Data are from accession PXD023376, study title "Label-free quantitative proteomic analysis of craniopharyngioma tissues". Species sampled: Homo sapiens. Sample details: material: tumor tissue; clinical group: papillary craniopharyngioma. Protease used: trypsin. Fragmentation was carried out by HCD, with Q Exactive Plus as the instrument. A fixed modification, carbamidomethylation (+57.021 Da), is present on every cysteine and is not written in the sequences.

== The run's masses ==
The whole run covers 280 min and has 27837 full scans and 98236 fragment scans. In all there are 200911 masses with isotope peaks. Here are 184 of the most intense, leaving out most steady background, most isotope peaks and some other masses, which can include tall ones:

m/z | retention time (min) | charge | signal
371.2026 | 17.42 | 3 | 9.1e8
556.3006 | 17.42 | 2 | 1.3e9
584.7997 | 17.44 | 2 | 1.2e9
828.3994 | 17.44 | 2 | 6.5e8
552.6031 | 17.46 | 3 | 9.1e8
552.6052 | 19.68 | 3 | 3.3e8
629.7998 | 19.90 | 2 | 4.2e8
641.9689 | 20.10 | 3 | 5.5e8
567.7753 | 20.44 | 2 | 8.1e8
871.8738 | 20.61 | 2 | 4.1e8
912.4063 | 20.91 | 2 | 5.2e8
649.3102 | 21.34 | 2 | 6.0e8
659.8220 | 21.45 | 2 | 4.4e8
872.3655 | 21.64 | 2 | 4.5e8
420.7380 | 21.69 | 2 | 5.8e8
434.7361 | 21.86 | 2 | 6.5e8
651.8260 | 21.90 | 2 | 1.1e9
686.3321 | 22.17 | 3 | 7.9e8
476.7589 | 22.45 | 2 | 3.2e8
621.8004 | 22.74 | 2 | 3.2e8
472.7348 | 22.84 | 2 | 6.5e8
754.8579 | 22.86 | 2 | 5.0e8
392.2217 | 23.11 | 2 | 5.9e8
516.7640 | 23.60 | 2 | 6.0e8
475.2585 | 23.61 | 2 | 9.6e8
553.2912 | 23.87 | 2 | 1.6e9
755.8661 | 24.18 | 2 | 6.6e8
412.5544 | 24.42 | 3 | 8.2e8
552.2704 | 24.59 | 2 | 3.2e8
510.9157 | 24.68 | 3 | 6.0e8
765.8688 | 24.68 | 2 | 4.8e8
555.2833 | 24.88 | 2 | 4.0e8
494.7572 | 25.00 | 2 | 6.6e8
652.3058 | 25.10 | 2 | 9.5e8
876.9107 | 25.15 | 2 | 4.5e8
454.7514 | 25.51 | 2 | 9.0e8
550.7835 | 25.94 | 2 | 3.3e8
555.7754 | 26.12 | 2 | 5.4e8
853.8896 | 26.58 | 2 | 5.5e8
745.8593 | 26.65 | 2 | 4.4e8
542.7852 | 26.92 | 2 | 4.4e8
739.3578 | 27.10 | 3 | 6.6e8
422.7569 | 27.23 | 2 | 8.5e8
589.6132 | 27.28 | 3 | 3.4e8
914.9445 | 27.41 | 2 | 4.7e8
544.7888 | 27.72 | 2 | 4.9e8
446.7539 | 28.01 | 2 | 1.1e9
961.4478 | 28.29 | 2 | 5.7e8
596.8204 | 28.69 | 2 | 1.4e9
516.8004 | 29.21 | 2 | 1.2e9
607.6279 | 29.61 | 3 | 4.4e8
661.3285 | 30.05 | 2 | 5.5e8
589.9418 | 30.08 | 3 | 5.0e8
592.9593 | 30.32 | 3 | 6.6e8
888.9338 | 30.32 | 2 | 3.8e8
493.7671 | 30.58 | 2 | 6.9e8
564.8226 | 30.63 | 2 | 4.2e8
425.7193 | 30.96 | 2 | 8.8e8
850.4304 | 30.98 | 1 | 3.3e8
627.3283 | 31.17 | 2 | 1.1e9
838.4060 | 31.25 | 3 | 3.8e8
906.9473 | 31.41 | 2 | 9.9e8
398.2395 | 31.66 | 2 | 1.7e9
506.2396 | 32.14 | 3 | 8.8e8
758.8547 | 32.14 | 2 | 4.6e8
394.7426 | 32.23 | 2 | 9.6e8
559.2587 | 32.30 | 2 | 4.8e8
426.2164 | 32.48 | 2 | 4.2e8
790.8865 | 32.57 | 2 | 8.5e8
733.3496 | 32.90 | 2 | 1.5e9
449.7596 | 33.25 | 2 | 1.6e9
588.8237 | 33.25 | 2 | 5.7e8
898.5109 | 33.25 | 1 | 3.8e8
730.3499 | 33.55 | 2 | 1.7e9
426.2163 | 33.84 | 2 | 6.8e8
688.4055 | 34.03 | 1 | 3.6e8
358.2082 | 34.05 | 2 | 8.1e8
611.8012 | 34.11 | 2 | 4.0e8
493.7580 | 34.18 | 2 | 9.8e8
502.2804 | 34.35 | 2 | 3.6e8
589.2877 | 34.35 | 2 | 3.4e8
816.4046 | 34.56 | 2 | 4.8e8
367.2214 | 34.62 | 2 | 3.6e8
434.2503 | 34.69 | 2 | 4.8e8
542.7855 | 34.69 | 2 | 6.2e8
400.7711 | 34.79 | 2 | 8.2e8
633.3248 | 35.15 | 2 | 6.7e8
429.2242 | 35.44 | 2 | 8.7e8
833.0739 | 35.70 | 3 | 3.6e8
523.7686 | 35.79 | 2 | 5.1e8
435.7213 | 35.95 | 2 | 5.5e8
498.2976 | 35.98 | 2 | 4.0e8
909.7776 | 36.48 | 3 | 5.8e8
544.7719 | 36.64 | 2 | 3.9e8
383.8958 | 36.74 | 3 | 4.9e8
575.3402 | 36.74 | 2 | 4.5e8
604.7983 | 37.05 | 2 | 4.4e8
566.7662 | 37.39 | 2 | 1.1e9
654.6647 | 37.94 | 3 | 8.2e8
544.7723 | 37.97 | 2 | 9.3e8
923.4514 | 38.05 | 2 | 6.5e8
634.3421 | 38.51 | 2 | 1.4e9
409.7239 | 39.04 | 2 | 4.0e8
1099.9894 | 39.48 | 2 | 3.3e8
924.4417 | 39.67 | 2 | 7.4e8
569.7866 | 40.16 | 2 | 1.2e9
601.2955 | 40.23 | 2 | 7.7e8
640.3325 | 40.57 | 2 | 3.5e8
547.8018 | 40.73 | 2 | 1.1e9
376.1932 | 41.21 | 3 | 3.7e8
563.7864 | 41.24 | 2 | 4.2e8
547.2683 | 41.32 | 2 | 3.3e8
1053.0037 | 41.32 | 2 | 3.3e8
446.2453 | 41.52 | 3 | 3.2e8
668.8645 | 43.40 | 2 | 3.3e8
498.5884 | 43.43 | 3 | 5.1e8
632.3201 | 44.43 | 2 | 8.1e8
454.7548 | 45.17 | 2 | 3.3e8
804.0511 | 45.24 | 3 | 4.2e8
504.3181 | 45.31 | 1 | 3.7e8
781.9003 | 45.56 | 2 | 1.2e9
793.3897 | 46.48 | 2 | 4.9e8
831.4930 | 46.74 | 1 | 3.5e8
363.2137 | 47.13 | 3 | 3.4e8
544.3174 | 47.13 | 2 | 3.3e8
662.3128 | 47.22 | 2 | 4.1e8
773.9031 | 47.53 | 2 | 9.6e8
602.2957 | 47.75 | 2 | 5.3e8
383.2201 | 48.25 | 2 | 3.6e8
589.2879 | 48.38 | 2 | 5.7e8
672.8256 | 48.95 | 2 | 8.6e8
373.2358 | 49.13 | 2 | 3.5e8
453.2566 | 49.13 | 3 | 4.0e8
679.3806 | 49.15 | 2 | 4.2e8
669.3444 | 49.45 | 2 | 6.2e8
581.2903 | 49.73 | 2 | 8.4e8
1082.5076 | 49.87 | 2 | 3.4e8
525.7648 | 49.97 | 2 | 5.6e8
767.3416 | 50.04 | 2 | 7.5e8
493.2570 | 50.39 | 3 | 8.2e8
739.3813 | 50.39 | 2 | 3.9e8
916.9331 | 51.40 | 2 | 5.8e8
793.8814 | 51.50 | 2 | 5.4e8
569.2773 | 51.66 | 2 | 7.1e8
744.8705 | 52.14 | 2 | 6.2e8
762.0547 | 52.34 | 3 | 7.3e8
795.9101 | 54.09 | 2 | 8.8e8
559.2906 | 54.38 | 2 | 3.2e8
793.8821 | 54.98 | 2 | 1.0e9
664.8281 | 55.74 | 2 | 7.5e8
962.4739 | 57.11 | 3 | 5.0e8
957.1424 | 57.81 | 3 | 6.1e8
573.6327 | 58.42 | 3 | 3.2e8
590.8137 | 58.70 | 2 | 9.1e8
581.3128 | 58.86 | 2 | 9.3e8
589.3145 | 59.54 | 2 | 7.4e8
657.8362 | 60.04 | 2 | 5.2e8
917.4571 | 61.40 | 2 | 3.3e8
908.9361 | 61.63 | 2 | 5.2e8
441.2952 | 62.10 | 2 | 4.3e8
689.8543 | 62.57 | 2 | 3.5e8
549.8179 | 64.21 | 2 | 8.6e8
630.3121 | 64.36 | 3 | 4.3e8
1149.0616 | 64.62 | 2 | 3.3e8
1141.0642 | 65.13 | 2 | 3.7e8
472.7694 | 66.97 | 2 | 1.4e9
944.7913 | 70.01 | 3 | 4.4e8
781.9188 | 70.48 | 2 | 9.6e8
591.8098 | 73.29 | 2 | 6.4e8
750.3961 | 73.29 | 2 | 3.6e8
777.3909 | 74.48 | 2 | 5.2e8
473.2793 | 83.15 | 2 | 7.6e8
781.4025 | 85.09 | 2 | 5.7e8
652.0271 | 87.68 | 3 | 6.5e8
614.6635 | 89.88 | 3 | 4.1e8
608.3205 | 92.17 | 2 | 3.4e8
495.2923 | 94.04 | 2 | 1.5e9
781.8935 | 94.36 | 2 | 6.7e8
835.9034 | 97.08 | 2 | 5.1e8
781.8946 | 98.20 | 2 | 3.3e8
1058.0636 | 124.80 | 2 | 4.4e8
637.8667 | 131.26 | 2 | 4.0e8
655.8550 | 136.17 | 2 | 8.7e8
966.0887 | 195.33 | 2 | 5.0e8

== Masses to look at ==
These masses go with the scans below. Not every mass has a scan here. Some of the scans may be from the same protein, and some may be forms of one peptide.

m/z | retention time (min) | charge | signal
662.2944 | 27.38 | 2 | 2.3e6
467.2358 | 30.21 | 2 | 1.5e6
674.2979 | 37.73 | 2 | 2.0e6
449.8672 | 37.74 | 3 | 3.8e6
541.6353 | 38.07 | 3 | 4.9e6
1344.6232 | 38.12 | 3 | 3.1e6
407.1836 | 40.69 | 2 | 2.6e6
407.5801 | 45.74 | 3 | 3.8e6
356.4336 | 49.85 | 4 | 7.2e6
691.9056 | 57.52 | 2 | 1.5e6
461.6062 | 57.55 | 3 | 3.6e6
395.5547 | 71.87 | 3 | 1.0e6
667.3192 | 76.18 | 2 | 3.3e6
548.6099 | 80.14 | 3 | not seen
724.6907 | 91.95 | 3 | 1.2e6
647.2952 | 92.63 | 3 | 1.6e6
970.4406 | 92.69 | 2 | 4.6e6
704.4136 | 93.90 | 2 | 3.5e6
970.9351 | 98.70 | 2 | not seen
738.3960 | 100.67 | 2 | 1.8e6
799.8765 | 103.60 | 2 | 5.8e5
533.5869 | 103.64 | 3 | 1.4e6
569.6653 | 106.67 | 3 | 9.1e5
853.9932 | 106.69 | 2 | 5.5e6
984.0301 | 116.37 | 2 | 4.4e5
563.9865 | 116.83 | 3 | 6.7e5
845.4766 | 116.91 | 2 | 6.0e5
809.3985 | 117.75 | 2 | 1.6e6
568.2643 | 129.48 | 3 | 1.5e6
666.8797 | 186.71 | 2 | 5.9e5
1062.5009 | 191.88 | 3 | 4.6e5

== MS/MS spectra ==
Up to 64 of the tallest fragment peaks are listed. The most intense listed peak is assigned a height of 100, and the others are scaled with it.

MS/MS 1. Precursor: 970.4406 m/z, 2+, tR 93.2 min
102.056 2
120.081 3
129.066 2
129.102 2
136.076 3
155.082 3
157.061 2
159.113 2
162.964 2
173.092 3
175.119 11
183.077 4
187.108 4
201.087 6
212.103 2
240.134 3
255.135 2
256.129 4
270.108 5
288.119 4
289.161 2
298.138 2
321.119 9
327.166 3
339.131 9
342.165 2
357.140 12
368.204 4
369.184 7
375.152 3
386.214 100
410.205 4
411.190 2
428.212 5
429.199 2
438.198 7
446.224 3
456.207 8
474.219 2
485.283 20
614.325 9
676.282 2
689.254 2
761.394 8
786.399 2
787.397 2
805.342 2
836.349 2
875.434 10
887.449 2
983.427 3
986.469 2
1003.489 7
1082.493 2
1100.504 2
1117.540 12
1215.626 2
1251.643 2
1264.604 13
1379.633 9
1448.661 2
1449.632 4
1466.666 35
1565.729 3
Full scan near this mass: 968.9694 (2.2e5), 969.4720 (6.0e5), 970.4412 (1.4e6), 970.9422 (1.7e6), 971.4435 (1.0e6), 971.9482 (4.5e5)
Best match: EASSVSDFNQNFEVPNR
Match probability: 0.99
Source protein: Myeloid cell nuclear differentiation antigen (MNDA, P41218)
Explained peaks:
175.119	y1
289.161	y2
386.214	y3
485.283	y4
614.325	y5
761.394	y6
875.434	y7
1003.489	y8
1117.540	y9
1264.604	y10
1379.633	y11
1466.666	y12
1565.729	y13
201.087	b2
288.119	b3
375.152	b4
474.219	b5
676.282	b7
368.204	y3-H2O
369.184	y3-NH3
986.469	y8-NH3
1100.504	y9-NH3
1448.661	y12-H2O
1449.632	y12-NH3
183.077	b2-H2O
270.108	b3-H2O
357.140	b4-H2O
456.207	b5-H2O
805.342	b8-H2O
102.056	a1
173.092	a2
446.224	a5
159.113	int SV-CO
187.108	int SV
212.103	int PN
120.081	immonium F

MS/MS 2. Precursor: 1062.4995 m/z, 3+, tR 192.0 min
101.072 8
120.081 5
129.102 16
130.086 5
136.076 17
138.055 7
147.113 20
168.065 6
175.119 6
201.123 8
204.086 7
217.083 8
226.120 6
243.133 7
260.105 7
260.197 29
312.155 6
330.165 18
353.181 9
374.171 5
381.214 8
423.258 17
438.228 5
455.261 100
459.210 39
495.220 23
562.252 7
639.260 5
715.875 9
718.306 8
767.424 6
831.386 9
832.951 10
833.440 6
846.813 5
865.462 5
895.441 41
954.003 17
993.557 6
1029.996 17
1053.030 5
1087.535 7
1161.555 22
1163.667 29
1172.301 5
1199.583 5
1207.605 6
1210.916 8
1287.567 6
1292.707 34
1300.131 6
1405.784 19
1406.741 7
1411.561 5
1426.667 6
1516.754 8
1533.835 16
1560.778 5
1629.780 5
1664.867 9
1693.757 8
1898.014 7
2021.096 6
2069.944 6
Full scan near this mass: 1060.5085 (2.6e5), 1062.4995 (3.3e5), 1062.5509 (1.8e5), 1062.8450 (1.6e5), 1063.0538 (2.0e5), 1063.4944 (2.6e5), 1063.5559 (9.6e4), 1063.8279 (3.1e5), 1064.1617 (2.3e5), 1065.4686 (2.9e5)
Best match: TDLEMQIESLNEELAYMKKNHEEEMK at M+3
Match probability: 0.55
Source protein: Keratin, type I cytoskeletal 13 (KRT13, P13646) (or a close relative), if the peptide is right
Explained peaks:
147.113	y1
217.083	b2
330.165	b3
459.210	b4
718.306	b6
831.386	b7
129.102	y1-H2O
130.086	y1-NH3
260.105	y4-NH3²⁺
312.155	b3-H2O
101.072	immonium Q
136.076	immonium Y

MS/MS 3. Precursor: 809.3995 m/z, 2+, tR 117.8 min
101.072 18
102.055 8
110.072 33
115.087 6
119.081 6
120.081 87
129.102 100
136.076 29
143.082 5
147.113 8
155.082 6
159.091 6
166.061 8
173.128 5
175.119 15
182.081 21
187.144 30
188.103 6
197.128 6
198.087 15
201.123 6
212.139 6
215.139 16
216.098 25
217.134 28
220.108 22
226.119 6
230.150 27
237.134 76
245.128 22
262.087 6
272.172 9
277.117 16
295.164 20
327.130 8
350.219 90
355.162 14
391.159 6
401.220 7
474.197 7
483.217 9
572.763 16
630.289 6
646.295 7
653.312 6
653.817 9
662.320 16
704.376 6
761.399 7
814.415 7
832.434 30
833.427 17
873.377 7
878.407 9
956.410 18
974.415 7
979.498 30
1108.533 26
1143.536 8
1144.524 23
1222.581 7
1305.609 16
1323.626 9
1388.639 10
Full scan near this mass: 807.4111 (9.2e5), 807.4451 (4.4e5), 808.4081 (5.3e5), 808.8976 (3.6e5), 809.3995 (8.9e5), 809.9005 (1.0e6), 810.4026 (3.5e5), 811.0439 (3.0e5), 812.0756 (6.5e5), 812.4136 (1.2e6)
Best match: VHLPQEGAFENTLY
Match probability: 0.99
Source protein: Macrophage mannose receptor 1 (MRC1, P22897)
Explained peaks:
182.081	y1
295.164	y2
237.134	b2
350.219	b3
704.376	b6
761.399	b7
832.434	b8
979.498	b9
1108.533	b10
1222.581	b11
1323.626	b12
662.320	b12²⁺
814.415	b8-H2O
1305.609	b12-H2O
653.312	b12-H2O²⁺
653.817	b12-NH3²⁺
187.144	int TL-CO
188.103	int NT-CO
197.128	int TL-H2O
198.087	int NT-H2O
215.139	int TL
216.098	int NT
226.119	int PQ
277.117	int FE
355.162	int PQE
391.159	int FEN
483.217	int PQEGA
630.289	int PQEGAF
101.072	immonium Q
102.055	immonium E
110.072	immonium H
120.081	immonium F
136.076	immonium Y

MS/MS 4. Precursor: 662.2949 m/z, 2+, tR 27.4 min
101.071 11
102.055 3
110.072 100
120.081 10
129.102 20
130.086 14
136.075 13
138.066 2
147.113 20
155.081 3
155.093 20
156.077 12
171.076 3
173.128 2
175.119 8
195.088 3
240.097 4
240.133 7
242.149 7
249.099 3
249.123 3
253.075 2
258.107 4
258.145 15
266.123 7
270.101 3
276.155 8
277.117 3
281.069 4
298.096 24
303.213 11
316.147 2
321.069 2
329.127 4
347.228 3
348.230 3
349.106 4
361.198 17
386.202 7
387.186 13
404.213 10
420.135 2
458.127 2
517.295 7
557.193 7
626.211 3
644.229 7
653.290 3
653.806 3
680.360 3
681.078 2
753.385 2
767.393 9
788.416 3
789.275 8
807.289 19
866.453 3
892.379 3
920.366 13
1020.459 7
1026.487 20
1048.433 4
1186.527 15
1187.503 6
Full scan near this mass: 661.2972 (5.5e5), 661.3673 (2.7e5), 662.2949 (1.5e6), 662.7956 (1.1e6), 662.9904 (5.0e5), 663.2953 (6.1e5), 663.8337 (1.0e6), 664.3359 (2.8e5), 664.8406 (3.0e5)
Best match: HCCVSYLQEK
Match probability: 0.99
Source protein: Fibulin-2 (FBLN2, P98095)
Explained peaks:
147.113	y1
276.155	y2
404.213	y3
517.295	y4
680.360	y5
767.393	y6
866.453	y7
1026.487	y8
1186.527	y9
298.096	b2
458.127	b3
557.193	b4
644.229	b5
807.289	b6
920.366	b7
1048.433	b8
129.102	y1-H2O
130.086	y1-NH3
258.145	y2-H2O
386.202	y3-H2O
387.186	y3-NH3
626.211	b5-H2O
789.275	b6-H2O
270.101	a2
892.379	a7
653.290	parent-H2O²⁺
240.097	int QE-H2O
242.149	int LQ
258.107	int QE
321.069	int CC
420.135	int CCV
101.071	immonium Q
102.055	immonium E
110.072	immonium H
136.075	immonium Y

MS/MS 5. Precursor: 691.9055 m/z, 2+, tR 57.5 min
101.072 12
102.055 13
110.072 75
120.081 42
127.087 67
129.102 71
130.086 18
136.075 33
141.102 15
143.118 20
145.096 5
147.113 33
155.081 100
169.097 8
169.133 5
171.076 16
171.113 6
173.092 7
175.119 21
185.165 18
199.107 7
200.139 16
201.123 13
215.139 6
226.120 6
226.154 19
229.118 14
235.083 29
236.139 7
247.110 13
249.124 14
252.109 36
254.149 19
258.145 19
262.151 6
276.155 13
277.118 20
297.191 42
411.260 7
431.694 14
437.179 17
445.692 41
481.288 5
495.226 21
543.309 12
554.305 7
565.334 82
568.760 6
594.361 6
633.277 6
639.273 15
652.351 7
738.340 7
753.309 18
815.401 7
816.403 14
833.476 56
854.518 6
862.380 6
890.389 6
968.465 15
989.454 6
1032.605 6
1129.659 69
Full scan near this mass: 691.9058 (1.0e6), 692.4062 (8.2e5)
Best match: GPVPAKPTVLFEK
Match probability: 0.99
Source protein: Microtubule-associated protein 1S (MAP1S, Q66K74)
Explained peaks:
147.113	y1
276.155	y2
833.476	y7
481.288	y8²⁺
1032.605	y9
1129.659	y10
565.334	y10²⁺
155.081	b2
254.149	b3
129.102	y1-H2O
130.086	y1-NH3
258.145	y2-H2O
236.139	b3-H2O
127.087	a2
226.154	a3
141.102	int PA-CO
169.097	int PA
171.113	int PT-CO
199.107	int PT
200.139	int AK
201.123	int TV
249.124	int FE-CO
277.118	int FE
297.191	int PAK
411.260	int PTVL
594.361	int PAKPTV
102.055	immonium E
120.081	immonium F

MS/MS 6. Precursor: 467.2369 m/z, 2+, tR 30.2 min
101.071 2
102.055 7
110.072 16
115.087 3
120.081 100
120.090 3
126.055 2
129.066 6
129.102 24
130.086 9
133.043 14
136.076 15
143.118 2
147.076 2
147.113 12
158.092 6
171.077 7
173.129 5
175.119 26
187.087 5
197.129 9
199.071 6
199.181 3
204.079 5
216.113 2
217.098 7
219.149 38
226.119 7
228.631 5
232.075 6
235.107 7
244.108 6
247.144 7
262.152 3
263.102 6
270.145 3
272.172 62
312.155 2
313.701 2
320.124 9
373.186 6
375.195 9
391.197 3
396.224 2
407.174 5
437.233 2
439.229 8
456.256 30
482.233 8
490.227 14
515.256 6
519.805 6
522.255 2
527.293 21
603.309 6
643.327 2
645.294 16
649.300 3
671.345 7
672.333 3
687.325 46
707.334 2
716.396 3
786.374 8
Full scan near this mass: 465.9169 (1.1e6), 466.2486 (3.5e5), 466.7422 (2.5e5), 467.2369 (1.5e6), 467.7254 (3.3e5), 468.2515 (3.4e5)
Best match: FVCAPPSR
Match probability: 0.90
Source protein: Nuclear pore membrane glycoprotein 210 (NUP210, Q8TEM1)
Explained peaks:
175.119	y1
262.152	y2
456.256	y4
228.631	y4²⁺
527.293	y5
687.325	y6
247.144	b2
407.174	b3
158.092	y1-NH3
439.229	y4-NH3
219.149	a2
204.079	int CA-CO
232.075	int CA
120.081	immonium F
133.043	immonium C(cam)

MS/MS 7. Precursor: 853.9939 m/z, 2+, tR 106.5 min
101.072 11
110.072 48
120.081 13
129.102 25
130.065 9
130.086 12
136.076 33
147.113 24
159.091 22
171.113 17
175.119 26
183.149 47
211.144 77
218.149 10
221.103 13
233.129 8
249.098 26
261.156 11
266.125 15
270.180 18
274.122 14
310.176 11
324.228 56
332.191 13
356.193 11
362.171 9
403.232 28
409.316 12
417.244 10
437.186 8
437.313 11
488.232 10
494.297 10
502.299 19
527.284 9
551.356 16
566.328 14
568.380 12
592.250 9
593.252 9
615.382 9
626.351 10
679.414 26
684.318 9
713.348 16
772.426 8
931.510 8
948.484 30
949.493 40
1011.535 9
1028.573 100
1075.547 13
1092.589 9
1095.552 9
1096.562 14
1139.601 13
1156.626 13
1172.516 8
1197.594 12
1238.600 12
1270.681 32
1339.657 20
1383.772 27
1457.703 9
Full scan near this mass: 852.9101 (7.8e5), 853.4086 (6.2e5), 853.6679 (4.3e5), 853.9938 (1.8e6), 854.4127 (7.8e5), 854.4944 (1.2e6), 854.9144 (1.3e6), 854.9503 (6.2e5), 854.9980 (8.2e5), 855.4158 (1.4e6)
Best match: LPILNQPSTQIVANAK
Match probability: 0.99
Source protein: Perilipin-2 (PLIN2, Q99541)
Explained peaks:
147.113	y1
218.149	y2
332.191	y3
403.232	y4
502.299	y5
615.382	y6
931.510	y9
1028.573	y10
1156.626	y11
1270.681	y12
1383.772	y13
211.144	b2
324.228	b3
437.313	b4
551.356	b5
679.414	b6
1092.589	b10
129.102	y1-H2O
130.086	y1-NH3
1011.535	y10-NH3
1139.601	y11-NH3
183.149	a2
409.316	a4
171.113	int VA
356.193	int LNQ
527.284	int PSTQI
566.328	int PILNQ
626.351	int PSTQIV
101.072	immonium Q

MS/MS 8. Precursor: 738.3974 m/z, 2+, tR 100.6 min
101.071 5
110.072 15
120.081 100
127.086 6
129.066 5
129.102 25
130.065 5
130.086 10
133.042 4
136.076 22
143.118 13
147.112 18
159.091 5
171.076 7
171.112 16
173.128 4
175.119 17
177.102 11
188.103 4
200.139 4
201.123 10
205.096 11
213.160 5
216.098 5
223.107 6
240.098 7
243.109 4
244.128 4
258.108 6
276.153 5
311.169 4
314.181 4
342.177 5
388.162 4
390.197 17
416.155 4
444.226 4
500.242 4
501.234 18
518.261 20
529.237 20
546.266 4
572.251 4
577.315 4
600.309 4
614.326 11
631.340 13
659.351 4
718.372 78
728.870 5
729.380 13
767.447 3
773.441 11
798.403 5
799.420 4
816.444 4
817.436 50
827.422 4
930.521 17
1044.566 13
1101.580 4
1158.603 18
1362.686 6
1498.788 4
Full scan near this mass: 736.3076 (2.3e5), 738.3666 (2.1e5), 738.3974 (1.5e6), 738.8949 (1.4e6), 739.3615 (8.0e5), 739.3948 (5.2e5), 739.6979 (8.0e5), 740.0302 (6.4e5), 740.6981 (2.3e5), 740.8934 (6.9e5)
Best match: IGFGGNLVSIQNEK
Match probability: 0.99
Source protein: Macrophage mannose receptor 1 (MRC1, P22897)
Explained peaks:
147.112	y1
276.153	y2
390.197	y3
518.261	y4
631.340	y5
718.372	y6
817.436	y7
930.521	y8
1044.566	y9
1101.580	y10
1158.603	y11
1362.686	y13
171.112	b2
546.266	b6
659.351	b7
129.102	y1-H2O
130.086	y1-NH3
500.242	y4-H2O
501.234	y4-NH3
799.420	y7-H2O
529.237	b6-NH3
143.118	a2
729.380	parent-H2O²⁺
173.128	int SI-CO
177.102	int GF-CO
201.123	int SI
205.096	int GF
213.160	int LV
243.109	int QN
342.177	int GGNL
101.071	immonium Q
120.081	immonium F

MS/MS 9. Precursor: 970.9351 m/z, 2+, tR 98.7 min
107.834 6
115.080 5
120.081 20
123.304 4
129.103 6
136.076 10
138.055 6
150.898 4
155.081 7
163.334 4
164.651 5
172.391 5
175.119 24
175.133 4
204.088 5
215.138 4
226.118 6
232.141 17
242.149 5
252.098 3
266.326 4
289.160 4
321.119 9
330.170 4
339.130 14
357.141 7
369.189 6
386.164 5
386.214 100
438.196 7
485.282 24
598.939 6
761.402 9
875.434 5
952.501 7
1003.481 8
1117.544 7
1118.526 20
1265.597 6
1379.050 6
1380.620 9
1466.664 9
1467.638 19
Relative to scan 1, this peptide measures about 0.99 Da heavier. Shared peaks include scan 1's y1, y2, y3, y4, y6, y7 and y8. Shifted by that mass: that scan's y9 to 1118.526, y10 to 1265.597, y11 to 1380.620, y12 to 1467.638.
Best match: EASSVSDFN(+0.98)QNFEVPNR
Match probability: 0.95
Source protein: Myeloid cell nuclear differentiation antigen (MNDA, P41218)
Explained peaks:
175.119	y1
289.160	y2
386.214	y3
485.282	y4
761.402	y6
875.434	y7
1003.481	y8
1118.526	y9
1265.597	y10
1380.620	y11
1467.638	y12
369.189	y3-NH3
357.141	b4-H2O
120.081	immonium F

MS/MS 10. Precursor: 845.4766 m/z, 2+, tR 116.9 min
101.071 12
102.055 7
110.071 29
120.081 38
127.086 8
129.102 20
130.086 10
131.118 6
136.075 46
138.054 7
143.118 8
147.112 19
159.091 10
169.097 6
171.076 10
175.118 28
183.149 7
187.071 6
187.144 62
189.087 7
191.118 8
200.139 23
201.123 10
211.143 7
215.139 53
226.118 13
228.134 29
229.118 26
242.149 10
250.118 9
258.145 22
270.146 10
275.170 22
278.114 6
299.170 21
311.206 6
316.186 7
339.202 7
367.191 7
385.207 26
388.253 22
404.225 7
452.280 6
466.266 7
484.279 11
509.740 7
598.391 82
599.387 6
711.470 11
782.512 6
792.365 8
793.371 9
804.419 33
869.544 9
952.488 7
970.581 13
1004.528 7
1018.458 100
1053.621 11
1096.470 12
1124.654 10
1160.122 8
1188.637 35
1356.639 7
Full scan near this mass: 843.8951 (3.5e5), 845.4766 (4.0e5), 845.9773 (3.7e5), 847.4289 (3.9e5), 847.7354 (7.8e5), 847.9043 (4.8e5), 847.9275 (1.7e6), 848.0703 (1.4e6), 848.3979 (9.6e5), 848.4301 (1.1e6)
Best match: TITSVAM(+15.99)TSALPIIQK
Match probability: 0.99
Source protein: Perilipin-2 (PLIN2, Q99541)
Explained peaks:
147.112	y1
275.170	y2
388.253	y3
598.391	y5
711.470	y6
782.512	y7
869.544	y8
970.581	y9
215.139	b2
316.186	b3
129.102	y1-H2O
130.086	y1-NH3
258.145	y2-NH3
1053.621	y10-CH4SO
385.207	b4-H2O
484.279	b5-H2O
187.144	a2
101.071	immonium Q

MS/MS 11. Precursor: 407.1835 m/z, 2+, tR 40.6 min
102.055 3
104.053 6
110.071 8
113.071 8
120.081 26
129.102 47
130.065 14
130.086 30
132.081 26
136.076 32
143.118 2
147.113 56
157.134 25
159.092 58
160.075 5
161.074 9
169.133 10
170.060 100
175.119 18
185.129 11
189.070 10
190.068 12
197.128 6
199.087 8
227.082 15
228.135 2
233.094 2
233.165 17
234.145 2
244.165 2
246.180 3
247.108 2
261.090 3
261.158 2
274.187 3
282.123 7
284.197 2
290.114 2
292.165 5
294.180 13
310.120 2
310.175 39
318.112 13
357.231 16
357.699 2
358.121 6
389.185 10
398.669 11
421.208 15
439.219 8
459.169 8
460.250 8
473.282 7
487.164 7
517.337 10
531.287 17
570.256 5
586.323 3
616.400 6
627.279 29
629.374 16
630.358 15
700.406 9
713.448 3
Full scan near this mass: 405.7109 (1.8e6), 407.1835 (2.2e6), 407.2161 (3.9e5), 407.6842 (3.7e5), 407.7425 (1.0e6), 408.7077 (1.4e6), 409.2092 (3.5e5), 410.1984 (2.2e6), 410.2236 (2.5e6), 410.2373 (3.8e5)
Best match: none found

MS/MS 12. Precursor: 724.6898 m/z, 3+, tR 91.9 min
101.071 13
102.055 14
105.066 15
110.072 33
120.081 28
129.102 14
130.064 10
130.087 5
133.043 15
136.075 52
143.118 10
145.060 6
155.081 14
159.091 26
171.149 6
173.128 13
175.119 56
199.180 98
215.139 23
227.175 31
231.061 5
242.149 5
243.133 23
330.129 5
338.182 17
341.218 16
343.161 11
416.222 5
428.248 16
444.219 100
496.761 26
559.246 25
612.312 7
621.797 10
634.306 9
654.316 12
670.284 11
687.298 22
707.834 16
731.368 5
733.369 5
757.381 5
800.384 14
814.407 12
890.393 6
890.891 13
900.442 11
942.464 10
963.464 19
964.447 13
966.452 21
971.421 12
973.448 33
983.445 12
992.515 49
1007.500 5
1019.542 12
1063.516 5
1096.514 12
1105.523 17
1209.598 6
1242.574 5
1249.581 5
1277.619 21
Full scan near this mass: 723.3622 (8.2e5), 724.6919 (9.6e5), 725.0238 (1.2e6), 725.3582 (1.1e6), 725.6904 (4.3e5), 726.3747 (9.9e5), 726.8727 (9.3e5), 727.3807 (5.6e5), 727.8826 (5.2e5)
Best match: LISVDTEHSNIYLQN(+0.98)GPDR
Match probability: 0.99
Source protein: Ceruloplasmin (CP, P00450)
Explained peaks:
175.119	y1
444.219	y4
559.246	y5
687.298	y6
800.384	y7
963.464	y8
1277.619	y11
707.834	y12²⁺
973.448	y17²⁺
227.175	b2
1096.514	b10
1209.598	b11
670.284	y6-NH3
964.447	y17-H2O²⁺
199.180	a2
155.081	int GP
242.149	int LQ
101.071	immonium Q
102.055	immonium E
110.072	immonium H
136.075	immonium Y

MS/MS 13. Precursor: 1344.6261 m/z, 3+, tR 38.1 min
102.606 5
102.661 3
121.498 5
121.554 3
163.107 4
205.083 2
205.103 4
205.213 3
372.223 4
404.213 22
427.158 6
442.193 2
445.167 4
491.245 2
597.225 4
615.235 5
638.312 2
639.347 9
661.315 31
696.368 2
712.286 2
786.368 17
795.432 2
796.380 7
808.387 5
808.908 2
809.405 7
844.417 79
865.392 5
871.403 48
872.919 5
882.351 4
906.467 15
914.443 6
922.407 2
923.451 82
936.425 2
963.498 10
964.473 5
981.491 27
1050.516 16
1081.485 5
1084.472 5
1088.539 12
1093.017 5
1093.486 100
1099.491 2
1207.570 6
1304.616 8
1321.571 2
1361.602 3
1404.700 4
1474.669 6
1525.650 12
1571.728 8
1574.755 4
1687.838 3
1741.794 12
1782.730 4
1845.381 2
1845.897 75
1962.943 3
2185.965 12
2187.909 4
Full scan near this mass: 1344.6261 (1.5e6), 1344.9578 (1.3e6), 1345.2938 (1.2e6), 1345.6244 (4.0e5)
Best match: not identified

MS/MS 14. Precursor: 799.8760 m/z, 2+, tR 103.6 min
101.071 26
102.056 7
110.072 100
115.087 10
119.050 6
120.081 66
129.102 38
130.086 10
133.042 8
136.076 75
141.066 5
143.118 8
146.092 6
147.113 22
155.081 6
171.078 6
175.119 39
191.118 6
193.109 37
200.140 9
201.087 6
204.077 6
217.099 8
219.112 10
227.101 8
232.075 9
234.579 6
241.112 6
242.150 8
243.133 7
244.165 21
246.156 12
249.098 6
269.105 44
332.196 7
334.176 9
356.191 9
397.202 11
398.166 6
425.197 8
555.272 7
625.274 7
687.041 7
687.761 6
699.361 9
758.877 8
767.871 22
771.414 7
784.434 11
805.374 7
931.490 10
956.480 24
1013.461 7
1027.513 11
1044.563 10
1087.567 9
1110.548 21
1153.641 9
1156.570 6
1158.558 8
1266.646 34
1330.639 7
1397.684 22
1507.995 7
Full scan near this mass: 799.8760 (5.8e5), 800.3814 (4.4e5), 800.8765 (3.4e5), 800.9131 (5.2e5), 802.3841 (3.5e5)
Best match: HMGVM(+15.99)AGDIYSVFR
Match probability: 0.90
Source protein: Perilipin-2 (PLIN2, Q99541)
Explained peaks:
175.119	y1
784.434	y6
956.480	y8
1027.513	y9
1330.639	y12
269.105	b2
425.197	b4
1110.548	y10-CH4SO
1266.646	y12-CH4SO
1397.684	y13-CH4SO
241.112	a2
397.202	a4
767.871	parent-CH4SO²⁺
334.176	int SVF
110.072	immonium H
120.081	immonium F
136.076	immonium Y

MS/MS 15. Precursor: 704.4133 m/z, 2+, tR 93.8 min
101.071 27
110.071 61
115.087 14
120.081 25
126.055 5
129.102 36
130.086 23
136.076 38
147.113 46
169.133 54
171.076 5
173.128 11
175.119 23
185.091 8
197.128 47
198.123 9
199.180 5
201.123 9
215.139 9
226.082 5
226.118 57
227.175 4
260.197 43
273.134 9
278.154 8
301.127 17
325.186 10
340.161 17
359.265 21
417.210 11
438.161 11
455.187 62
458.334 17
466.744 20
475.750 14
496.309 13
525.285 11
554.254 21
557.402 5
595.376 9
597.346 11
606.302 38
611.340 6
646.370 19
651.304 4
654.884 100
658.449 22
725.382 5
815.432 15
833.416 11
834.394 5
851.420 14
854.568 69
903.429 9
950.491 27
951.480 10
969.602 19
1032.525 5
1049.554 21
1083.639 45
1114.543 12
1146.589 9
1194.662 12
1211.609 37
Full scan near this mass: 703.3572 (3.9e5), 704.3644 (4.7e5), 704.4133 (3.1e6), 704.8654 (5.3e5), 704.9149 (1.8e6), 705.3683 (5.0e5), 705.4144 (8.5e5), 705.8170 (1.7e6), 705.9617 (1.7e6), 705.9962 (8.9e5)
Best match: VPQNDPVTVVVLK
Match probability: 0.99
Source protein: Myeloid cell nuclear differentiation antigen (MNDA, P41218)
Explained peaks:
147.113	y1
260.197	y2
359.265	y3
458.334	y4
557.402	y5
658.449	y6
854.568	y8
969.602	y9
1083.639	y10
654.884	y12²⁺
197.128	b2
325.186	b3
554.254	b5
651.304	b6
851.420	b8
950.491	b9
1049.554	b10
129.102	y1-H2O
130.086	y1-NH3
1194.662	y11-NH3
597.346	y11-H2O²⁺
646.370	y12-NH3²⁺
833.416	b8-H2O
834.394	b8-NH3
1032.525	b10-NH3
169.133	a2
173.128	int VT-CO
198.123	int PQ-CO
201.123	int VT
226.118	int PQ
340.161	int PQN
455.187	int PQND
496.309	int PVTVV
595.376	int PVTVVV
101.071	immonium Q

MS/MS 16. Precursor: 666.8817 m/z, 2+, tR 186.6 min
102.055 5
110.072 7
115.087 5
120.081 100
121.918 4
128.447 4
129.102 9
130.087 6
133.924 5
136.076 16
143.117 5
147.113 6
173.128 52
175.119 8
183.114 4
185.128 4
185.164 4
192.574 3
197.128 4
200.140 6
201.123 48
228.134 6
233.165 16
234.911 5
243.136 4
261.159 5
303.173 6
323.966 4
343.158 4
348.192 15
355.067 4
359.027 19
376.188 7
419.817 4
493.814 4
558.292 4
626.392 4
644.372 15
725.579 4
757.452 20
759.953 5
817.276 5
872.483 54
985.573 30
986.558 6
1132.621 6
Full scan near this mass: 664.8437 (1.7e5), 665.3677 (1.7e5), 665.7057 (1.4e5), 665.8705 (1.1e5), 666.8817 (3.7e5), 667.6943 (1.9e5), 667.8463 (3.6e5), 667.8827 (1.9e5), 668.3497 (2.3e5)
Best match: SLFLDLVELQR
Match probability: 0.99
Source protein: Peroxisomal acyl-coenzyme A oxidase 3 (ACOX3, O15254)
Explained peaks:
175.119	y1
303.173	y2
644.372	y5
757.452	y6
872.483	y7
985.573	y8
201.123	b2
348.192	b3
183.114	b2-H2O
558.292	b5-H2O
173.128	a2
233.165	int LF-CO
261.159	int LF
376.188	int FLD
102.055	immonium E
120.081	immonium F

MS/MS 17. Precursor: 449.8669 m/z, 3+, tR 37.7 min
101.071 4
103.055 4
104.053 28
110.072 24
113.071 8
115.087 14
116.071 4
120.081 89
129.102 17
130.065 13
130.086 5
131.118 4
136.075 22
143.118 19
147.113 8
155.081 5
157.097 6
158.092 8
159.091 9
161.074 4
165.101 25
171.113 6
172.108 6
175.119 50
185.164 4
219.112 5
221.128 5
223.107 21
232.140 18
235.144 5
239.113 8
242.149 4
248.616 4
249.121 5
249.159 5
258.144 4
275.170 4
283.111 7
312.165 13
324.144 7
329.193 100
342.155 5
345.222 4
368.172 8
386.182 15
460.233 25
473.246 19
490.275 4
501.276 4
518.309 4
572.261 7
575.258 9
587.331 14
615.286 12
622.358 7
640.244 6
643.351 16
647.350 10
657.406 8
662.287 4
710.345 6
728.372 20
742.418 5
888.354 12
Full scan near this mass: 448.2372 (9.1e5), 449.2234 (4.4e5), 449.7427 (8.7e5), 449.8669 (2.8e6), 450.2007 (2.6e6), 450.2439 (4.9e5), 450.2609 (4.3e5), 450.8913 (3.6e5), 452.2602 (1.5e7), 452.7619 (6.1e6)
Best match: FTHWNSDMPGR
Match probability: 0.99
Source protein: Macrophage mannose receptor 1 (MRC1, P22897)
Explained peaks:
175.119	y1
232.140	y2
329.193	y3
165.101	y3²⁺
460.233	y4
575.258	y5
662.287	y6
249.121	b2
386.182	b3
572.261	b4
888.354	b7
158.092	y1-NH3
312.165	y3-NH3
368.172	b3-H2O
221.128	a2
155.081	int PG
239.113	int TH
324.144	int HW
104.053	immonium M
110.072	immonium H
120.081	immonium F
159.091	immonium W

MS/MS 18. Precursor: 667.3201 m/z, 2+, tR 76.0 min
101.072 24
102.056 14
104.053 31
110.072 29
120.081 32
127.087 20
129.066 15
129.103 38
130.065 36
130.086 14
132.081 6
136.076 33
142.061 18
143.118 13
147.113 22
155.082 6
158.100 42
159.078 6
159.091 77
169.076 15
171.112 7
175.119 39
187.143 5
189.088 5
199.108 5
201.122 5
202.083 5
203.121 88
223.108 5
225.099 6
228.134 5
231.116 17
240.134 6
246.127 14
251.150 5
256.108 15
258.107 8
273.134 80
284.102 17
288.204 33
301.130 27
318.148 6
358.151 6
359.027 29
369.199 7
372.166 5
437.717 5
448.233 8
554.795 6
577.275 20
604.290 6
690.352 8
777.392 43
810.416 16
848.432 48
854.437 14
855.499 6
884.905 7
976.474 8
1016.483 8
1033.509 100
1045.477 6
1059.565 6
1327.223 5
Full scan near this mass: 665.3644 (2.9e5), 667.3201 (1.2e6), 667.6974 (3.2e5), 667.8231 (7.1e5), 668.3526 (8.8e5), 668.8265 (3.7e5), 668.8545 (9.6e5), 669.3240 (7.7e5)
Best match: NWGQASLECLR
Match probability: 0.99
Source protein: Macrophage mannose receptor 1 (MRC1, P22897)
Explained peaks:
175.119	y1
288.204	y2
448.233	y3
577.275	y4
690.352	y5
777.392	y6
848.432	y7
1033.509	y9
301.130	b2
358.151	b3
1016.483	y9-NH3
284.102	b2-NH3
273.134	a2
159.078	int AS
201.122	int SL
372.166	int WGQ
101.072	immonium Q
102.056	immonium E
159.091	immonium W

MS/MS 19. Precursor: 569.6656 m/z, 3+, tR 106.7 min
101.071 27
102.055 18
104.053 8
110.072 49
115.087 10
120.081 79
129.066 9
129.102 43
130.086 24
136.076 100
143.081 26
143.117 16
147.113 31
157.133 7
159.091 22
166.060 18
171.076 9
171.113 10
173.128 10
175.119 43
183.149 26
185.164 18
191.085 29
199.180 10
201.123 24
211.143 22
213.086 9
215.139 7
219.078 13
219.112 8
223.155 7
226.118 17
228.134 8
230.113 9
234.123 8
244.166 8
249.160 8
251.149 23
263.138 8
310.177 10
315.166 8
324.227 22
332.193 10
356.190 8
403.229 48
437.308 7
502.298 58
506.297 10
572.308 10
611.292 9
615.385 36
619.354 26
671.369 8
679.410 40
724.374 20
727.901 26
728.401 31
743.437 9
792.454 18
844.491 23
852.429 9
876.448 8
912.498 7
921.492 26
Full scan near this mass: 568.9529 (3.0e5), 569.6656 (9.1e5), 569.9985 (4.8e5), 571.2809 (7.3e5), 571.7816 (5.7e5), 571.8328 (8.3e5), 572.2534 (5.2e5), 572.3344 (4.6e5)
The same neutral mass as scan 7, in a different charge state and at about the same time. The peaks in common include that scan's b3, b4, b6, y1, y3, y4, y5 and y6.
Best match: LPILNQPSTQIVANAK
Match probability: 0.99
Source protein: Perilipin-2 (PLIN2, Q99541)
Explained peaks:
147.113	y1
332.193	y3
403.229	y4
502.298	y5
615.385	y6
743.437	y7
844.491	y8
211.143	b2
324.227	b3
437.308	b4
679.410	b6
129.102	y1-H2O
130.086	y1-NH3
201.123	y2-NH3
315.166	y3-NH3
183.149	a2
356.190	int LNQ
101.071	immonium Q

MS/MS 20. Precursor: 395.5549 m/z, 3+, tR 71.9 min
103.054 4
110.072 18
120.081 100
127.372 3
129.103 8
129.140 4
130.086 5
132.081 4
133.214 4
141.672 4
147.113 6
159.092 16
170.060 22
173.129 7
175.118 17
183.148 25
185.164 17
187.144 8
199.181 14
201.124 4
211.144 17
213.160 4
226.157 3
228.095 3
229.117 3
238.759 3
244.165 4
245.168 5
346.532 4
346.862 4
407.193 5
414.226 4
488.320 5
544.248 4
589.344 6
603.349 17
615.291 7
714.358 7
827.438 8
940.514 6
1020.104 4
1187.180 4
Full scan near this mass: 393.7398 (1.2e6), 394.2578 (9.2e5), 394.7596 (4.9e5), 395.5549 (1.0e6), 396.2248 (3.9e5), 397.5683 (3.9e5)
Best match: FPLLVAHMEK
Match probability: 0.99
Source protein: E3 ubiquitin-protein ligase MYCBP2 (MYCBP2, O75592)
Explained peaks:
147.113	y1
407.193	y3
544.248	y4
615.291	y5
714.358	y6
827.438	y7
414.226	y7²⁺
940.514	y8
346.532	y9³⁺
129.103	y1-H2O
130.086	y1-NH3
183.148	int PL-CO
185.164	int LV-CO
211.144	int PL
213.160	int LV
110.072	immonium H
120.081	immonium F

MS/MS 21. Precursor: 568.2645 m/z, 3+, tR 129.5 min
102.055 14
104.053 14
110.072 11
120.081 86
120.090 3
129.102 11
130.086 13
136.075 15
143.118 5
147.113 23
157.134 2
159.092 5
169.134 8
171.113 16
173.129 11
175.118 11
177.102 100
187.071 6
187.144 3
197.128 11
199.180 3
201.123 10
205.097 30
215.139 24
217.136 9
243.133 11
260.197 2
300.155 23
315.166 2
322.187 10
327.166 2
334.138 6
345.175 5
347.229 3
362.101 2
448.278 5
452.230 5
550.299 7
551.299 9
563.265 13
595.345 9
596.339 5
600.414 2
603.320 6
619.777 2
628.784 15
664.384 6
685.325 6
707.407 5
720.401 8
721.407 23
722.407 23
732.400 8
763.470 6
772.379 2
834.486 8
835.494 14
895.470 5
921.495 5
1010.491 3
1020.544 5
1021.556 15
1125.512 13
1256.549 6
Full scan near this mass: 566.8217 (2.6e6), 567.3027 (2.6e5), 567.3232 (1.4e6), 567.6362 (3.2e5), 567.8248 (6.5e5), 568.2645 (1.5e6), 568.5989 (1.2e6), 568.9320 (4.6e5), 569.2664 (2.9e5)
Best match: GFELMDDYHFTSIK
Match probability: 0.99
Source protein: Myeloid cell nuclear differentiation antigen (MNDA, P41218)
Explained peaks:
147.113	y1
260.197	y2
347.229	y3
448.278	y4
595.345	y5
732.400	y6
895.470	y7
1010.491	y8
1125.512	y9
563.265	y9²⁺
1256.549	y10
628.784	y10²⁺
685.325	y11²⁺
205.097	b2
334.138	b3
129.102	y1-H2O
130.086	y1-NH3
619.777	y10-H2O²⁺
177.102	a2
173.129	int SI-CO
201.123	int SI
215.139	int EL-CO
243.133	int EL
362.101	int MDD
102.055	immonium E
104.053	immonium M
110.072	immonium H
120.081	immonium F
136.075	immonium Y

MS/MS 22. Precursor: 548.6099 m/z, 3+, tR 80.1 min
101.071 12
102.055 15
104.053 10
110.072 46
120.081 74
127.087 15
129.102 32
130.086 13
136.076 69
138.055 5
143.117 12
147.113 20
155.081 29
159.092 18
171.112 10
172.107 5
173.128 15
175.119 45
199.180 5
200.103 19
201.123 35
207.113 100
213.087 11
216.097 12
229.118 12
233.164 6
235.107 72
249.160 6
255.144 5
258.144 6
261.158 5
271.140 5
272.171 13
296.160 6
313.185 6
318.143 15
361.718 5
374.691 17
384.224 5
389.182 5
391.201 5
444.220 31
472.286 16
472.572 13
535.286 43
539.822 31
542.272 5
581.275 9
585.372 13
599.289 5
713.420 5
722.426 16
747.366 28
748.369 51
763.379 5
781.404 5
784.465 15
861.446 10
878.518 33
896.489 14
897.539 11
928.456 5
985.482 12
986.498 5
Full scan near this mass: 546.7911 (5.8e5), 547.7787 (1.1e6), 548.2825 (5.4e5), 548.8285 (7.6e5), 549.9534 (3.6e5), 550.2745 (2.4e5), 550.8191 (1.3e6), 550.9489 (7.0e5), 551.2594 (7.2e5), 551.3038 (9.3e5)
Best match: VEPGYLGFTVHPGDR
Match probability: 0.90
Source protein: Nuclear pore membrane glycoprotein 210 (NUP210, Q8TEM1)
Explained peaks:
175.119	y1
444.220	y4
581.275	y5
781.404	y7
391.201	y7²⁺
928.456	y8
985.482	y9
472.572	y13³⁺
229.118	b2
763.379	y7-H2O
201.123	a2
318.143	int PGY
102.055	immonium E
110.072	immonium H
120.081	immonium F
136.076	immonium Y

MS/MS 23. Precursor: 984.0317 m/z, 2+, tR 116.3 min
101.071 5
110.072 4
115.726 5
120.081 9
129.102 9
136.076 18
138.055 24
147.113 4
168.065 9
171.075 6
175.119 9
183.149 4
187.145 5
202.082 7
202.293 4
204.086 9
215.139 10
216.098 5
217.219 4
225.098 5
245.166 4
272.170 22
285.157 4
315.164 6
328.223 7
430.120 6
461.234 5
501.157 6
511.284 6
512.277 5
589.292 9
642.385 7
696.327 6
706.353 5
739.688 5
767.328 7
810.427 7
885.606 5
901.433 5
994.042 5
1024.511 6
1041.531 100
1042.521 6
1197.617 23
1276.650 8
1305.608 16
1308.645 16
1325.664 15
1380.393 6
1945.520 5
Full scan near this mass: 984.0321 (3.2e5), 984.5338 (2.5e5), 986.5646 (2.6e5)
Best match: TLLSNIQGVPQNIQDQAK
Match probability: 0.90
Source protein: Perilipin-2 (PLIN2, Q99541)
Explained peaks:
147.113	y1
461.234	y4
589.292	y5
1041.531	y9
1197.617	y11
1325.664	y12
215.139	b2
328.223	b3
642.385	b6
129.102	y1-H2O
1024.511	y9-NH3
1308.645	y12-NH3
511.284	b5-H2O
512.277	b5-NH3
810.427	b8-NH3
187.145	a2
202.082	int SN
285.157	int QGV
315.164	int LSN
696.327	int PQNIQD
101.071	immonium Q

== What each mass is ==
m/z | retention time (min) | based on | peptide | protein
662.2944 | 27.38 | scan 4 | HCCVSYLQEK | FBLN2
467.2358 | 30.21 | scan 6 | FVCAPPSR | NUP210
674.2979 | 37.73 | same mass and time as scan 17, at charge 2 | FTHWNSDMPGR | MRC1
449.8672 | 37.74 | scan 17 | FTHWNSDMPGR | MRC1
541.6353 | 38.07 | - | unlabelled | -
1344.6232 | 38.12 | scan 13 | unlabelled | -
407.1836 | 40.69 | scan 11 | unlabelled | -
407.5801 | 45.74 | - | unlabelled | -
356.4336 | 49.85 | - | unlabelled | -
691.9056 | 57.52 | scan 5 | GPVPAKPTVLFEK | MAP1S
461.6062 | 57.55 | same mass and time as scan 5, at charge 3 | GPVPAKPTVLFEK | MAP1S
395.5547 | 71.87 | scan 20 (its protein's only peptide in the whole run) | FPLLVAHMEK | MYCBP2 (rests on one peptide)
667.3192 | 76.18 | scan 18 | NWGQASLECLR | MRC1
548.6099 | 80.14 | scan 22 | VEPGYLGFTVHPGDR | NUP210
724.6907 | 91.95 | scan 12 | LISVDTEHSNIYLQN(+0.98)GPDR | CP
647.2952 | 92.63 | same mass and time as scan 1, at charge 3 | EASSVSDFNQNFEVPNR | MNDA
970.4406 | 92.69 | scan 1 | EASSVSDFNQNFEVPNR | MNDA
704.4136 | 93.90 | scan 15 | VPQNDPVTVVVLK | MNDA
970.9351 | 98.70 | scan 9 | EASSVSDFN(+0.98)QNFEVPNR | MNDA
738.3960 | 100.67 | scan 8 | IGFGGNLVSIQNEK | MRC1
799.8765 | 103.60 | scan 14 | HMGVM(+15.99)AGDIYSVFR | PLIN2
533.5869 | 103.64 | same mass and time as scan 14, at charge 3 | HMGVM(+15.99)AGDIYSVFR | PLIN2
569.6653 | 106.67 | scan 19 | LPILNQPSTQIVANAK | PLIN2
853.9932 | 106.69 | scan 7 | LPILNQPSTQIVANAK | PLIN2
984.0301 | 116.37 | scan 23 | TLLSNIQGVPQNIQDQAK | PLIN2
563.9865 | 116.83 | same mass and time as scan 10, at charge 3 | TITSVAM(+15.99)TSALPIIQK | PLIN2
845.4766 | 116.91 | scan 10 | TITSVAM(+15.99)TSALPIIQK | PLIN2
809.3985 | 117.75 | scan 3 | VHLPQEGAFENTLY | MRC1
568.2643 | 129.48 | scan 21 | GFELMDDYHFTSIK | MNDA
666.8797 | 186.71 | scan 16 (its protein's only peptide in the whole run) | SLFLDLVELQR | ACOX3 (rests on one peptide)
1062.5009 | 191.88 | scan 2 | TDLEMQIESLNEELAYMKKNHEEEMK at M+3 (uncertain) | KRT13 (or a close relative), if the peptide is right

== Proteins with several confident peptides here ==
- Scans 1, 9, 15 and 21: 3 peptides of Myeloid cell nuclear differentiation antigen (MNDA, P41218). These scans cover residues 13-26, 206-218 and 282-298 of its 407 residues.
- Scans 3, 8, 17 and 18: 4 peptides of Macrophage mannose receptor 1 (MRC1, P22897). These scans cover residues 586-596, 978-991, 1255-1265 and 1416-1429 of its 1456 residues.
- Scans 6 and 22: 2 peptides of Nuclear pore membrane glycoprotein 210 (NUP210, Q8TEM1). These scans cover residues 343-357 and 744-751 of its 1887 residues.
- Scans 7, 10, 14, 19 and 23: 4 peptides of Perilipin-2 (PLIN2, Q99541). These scans cover residues 56-71, 94-109 and 327-358 of its 437 residues.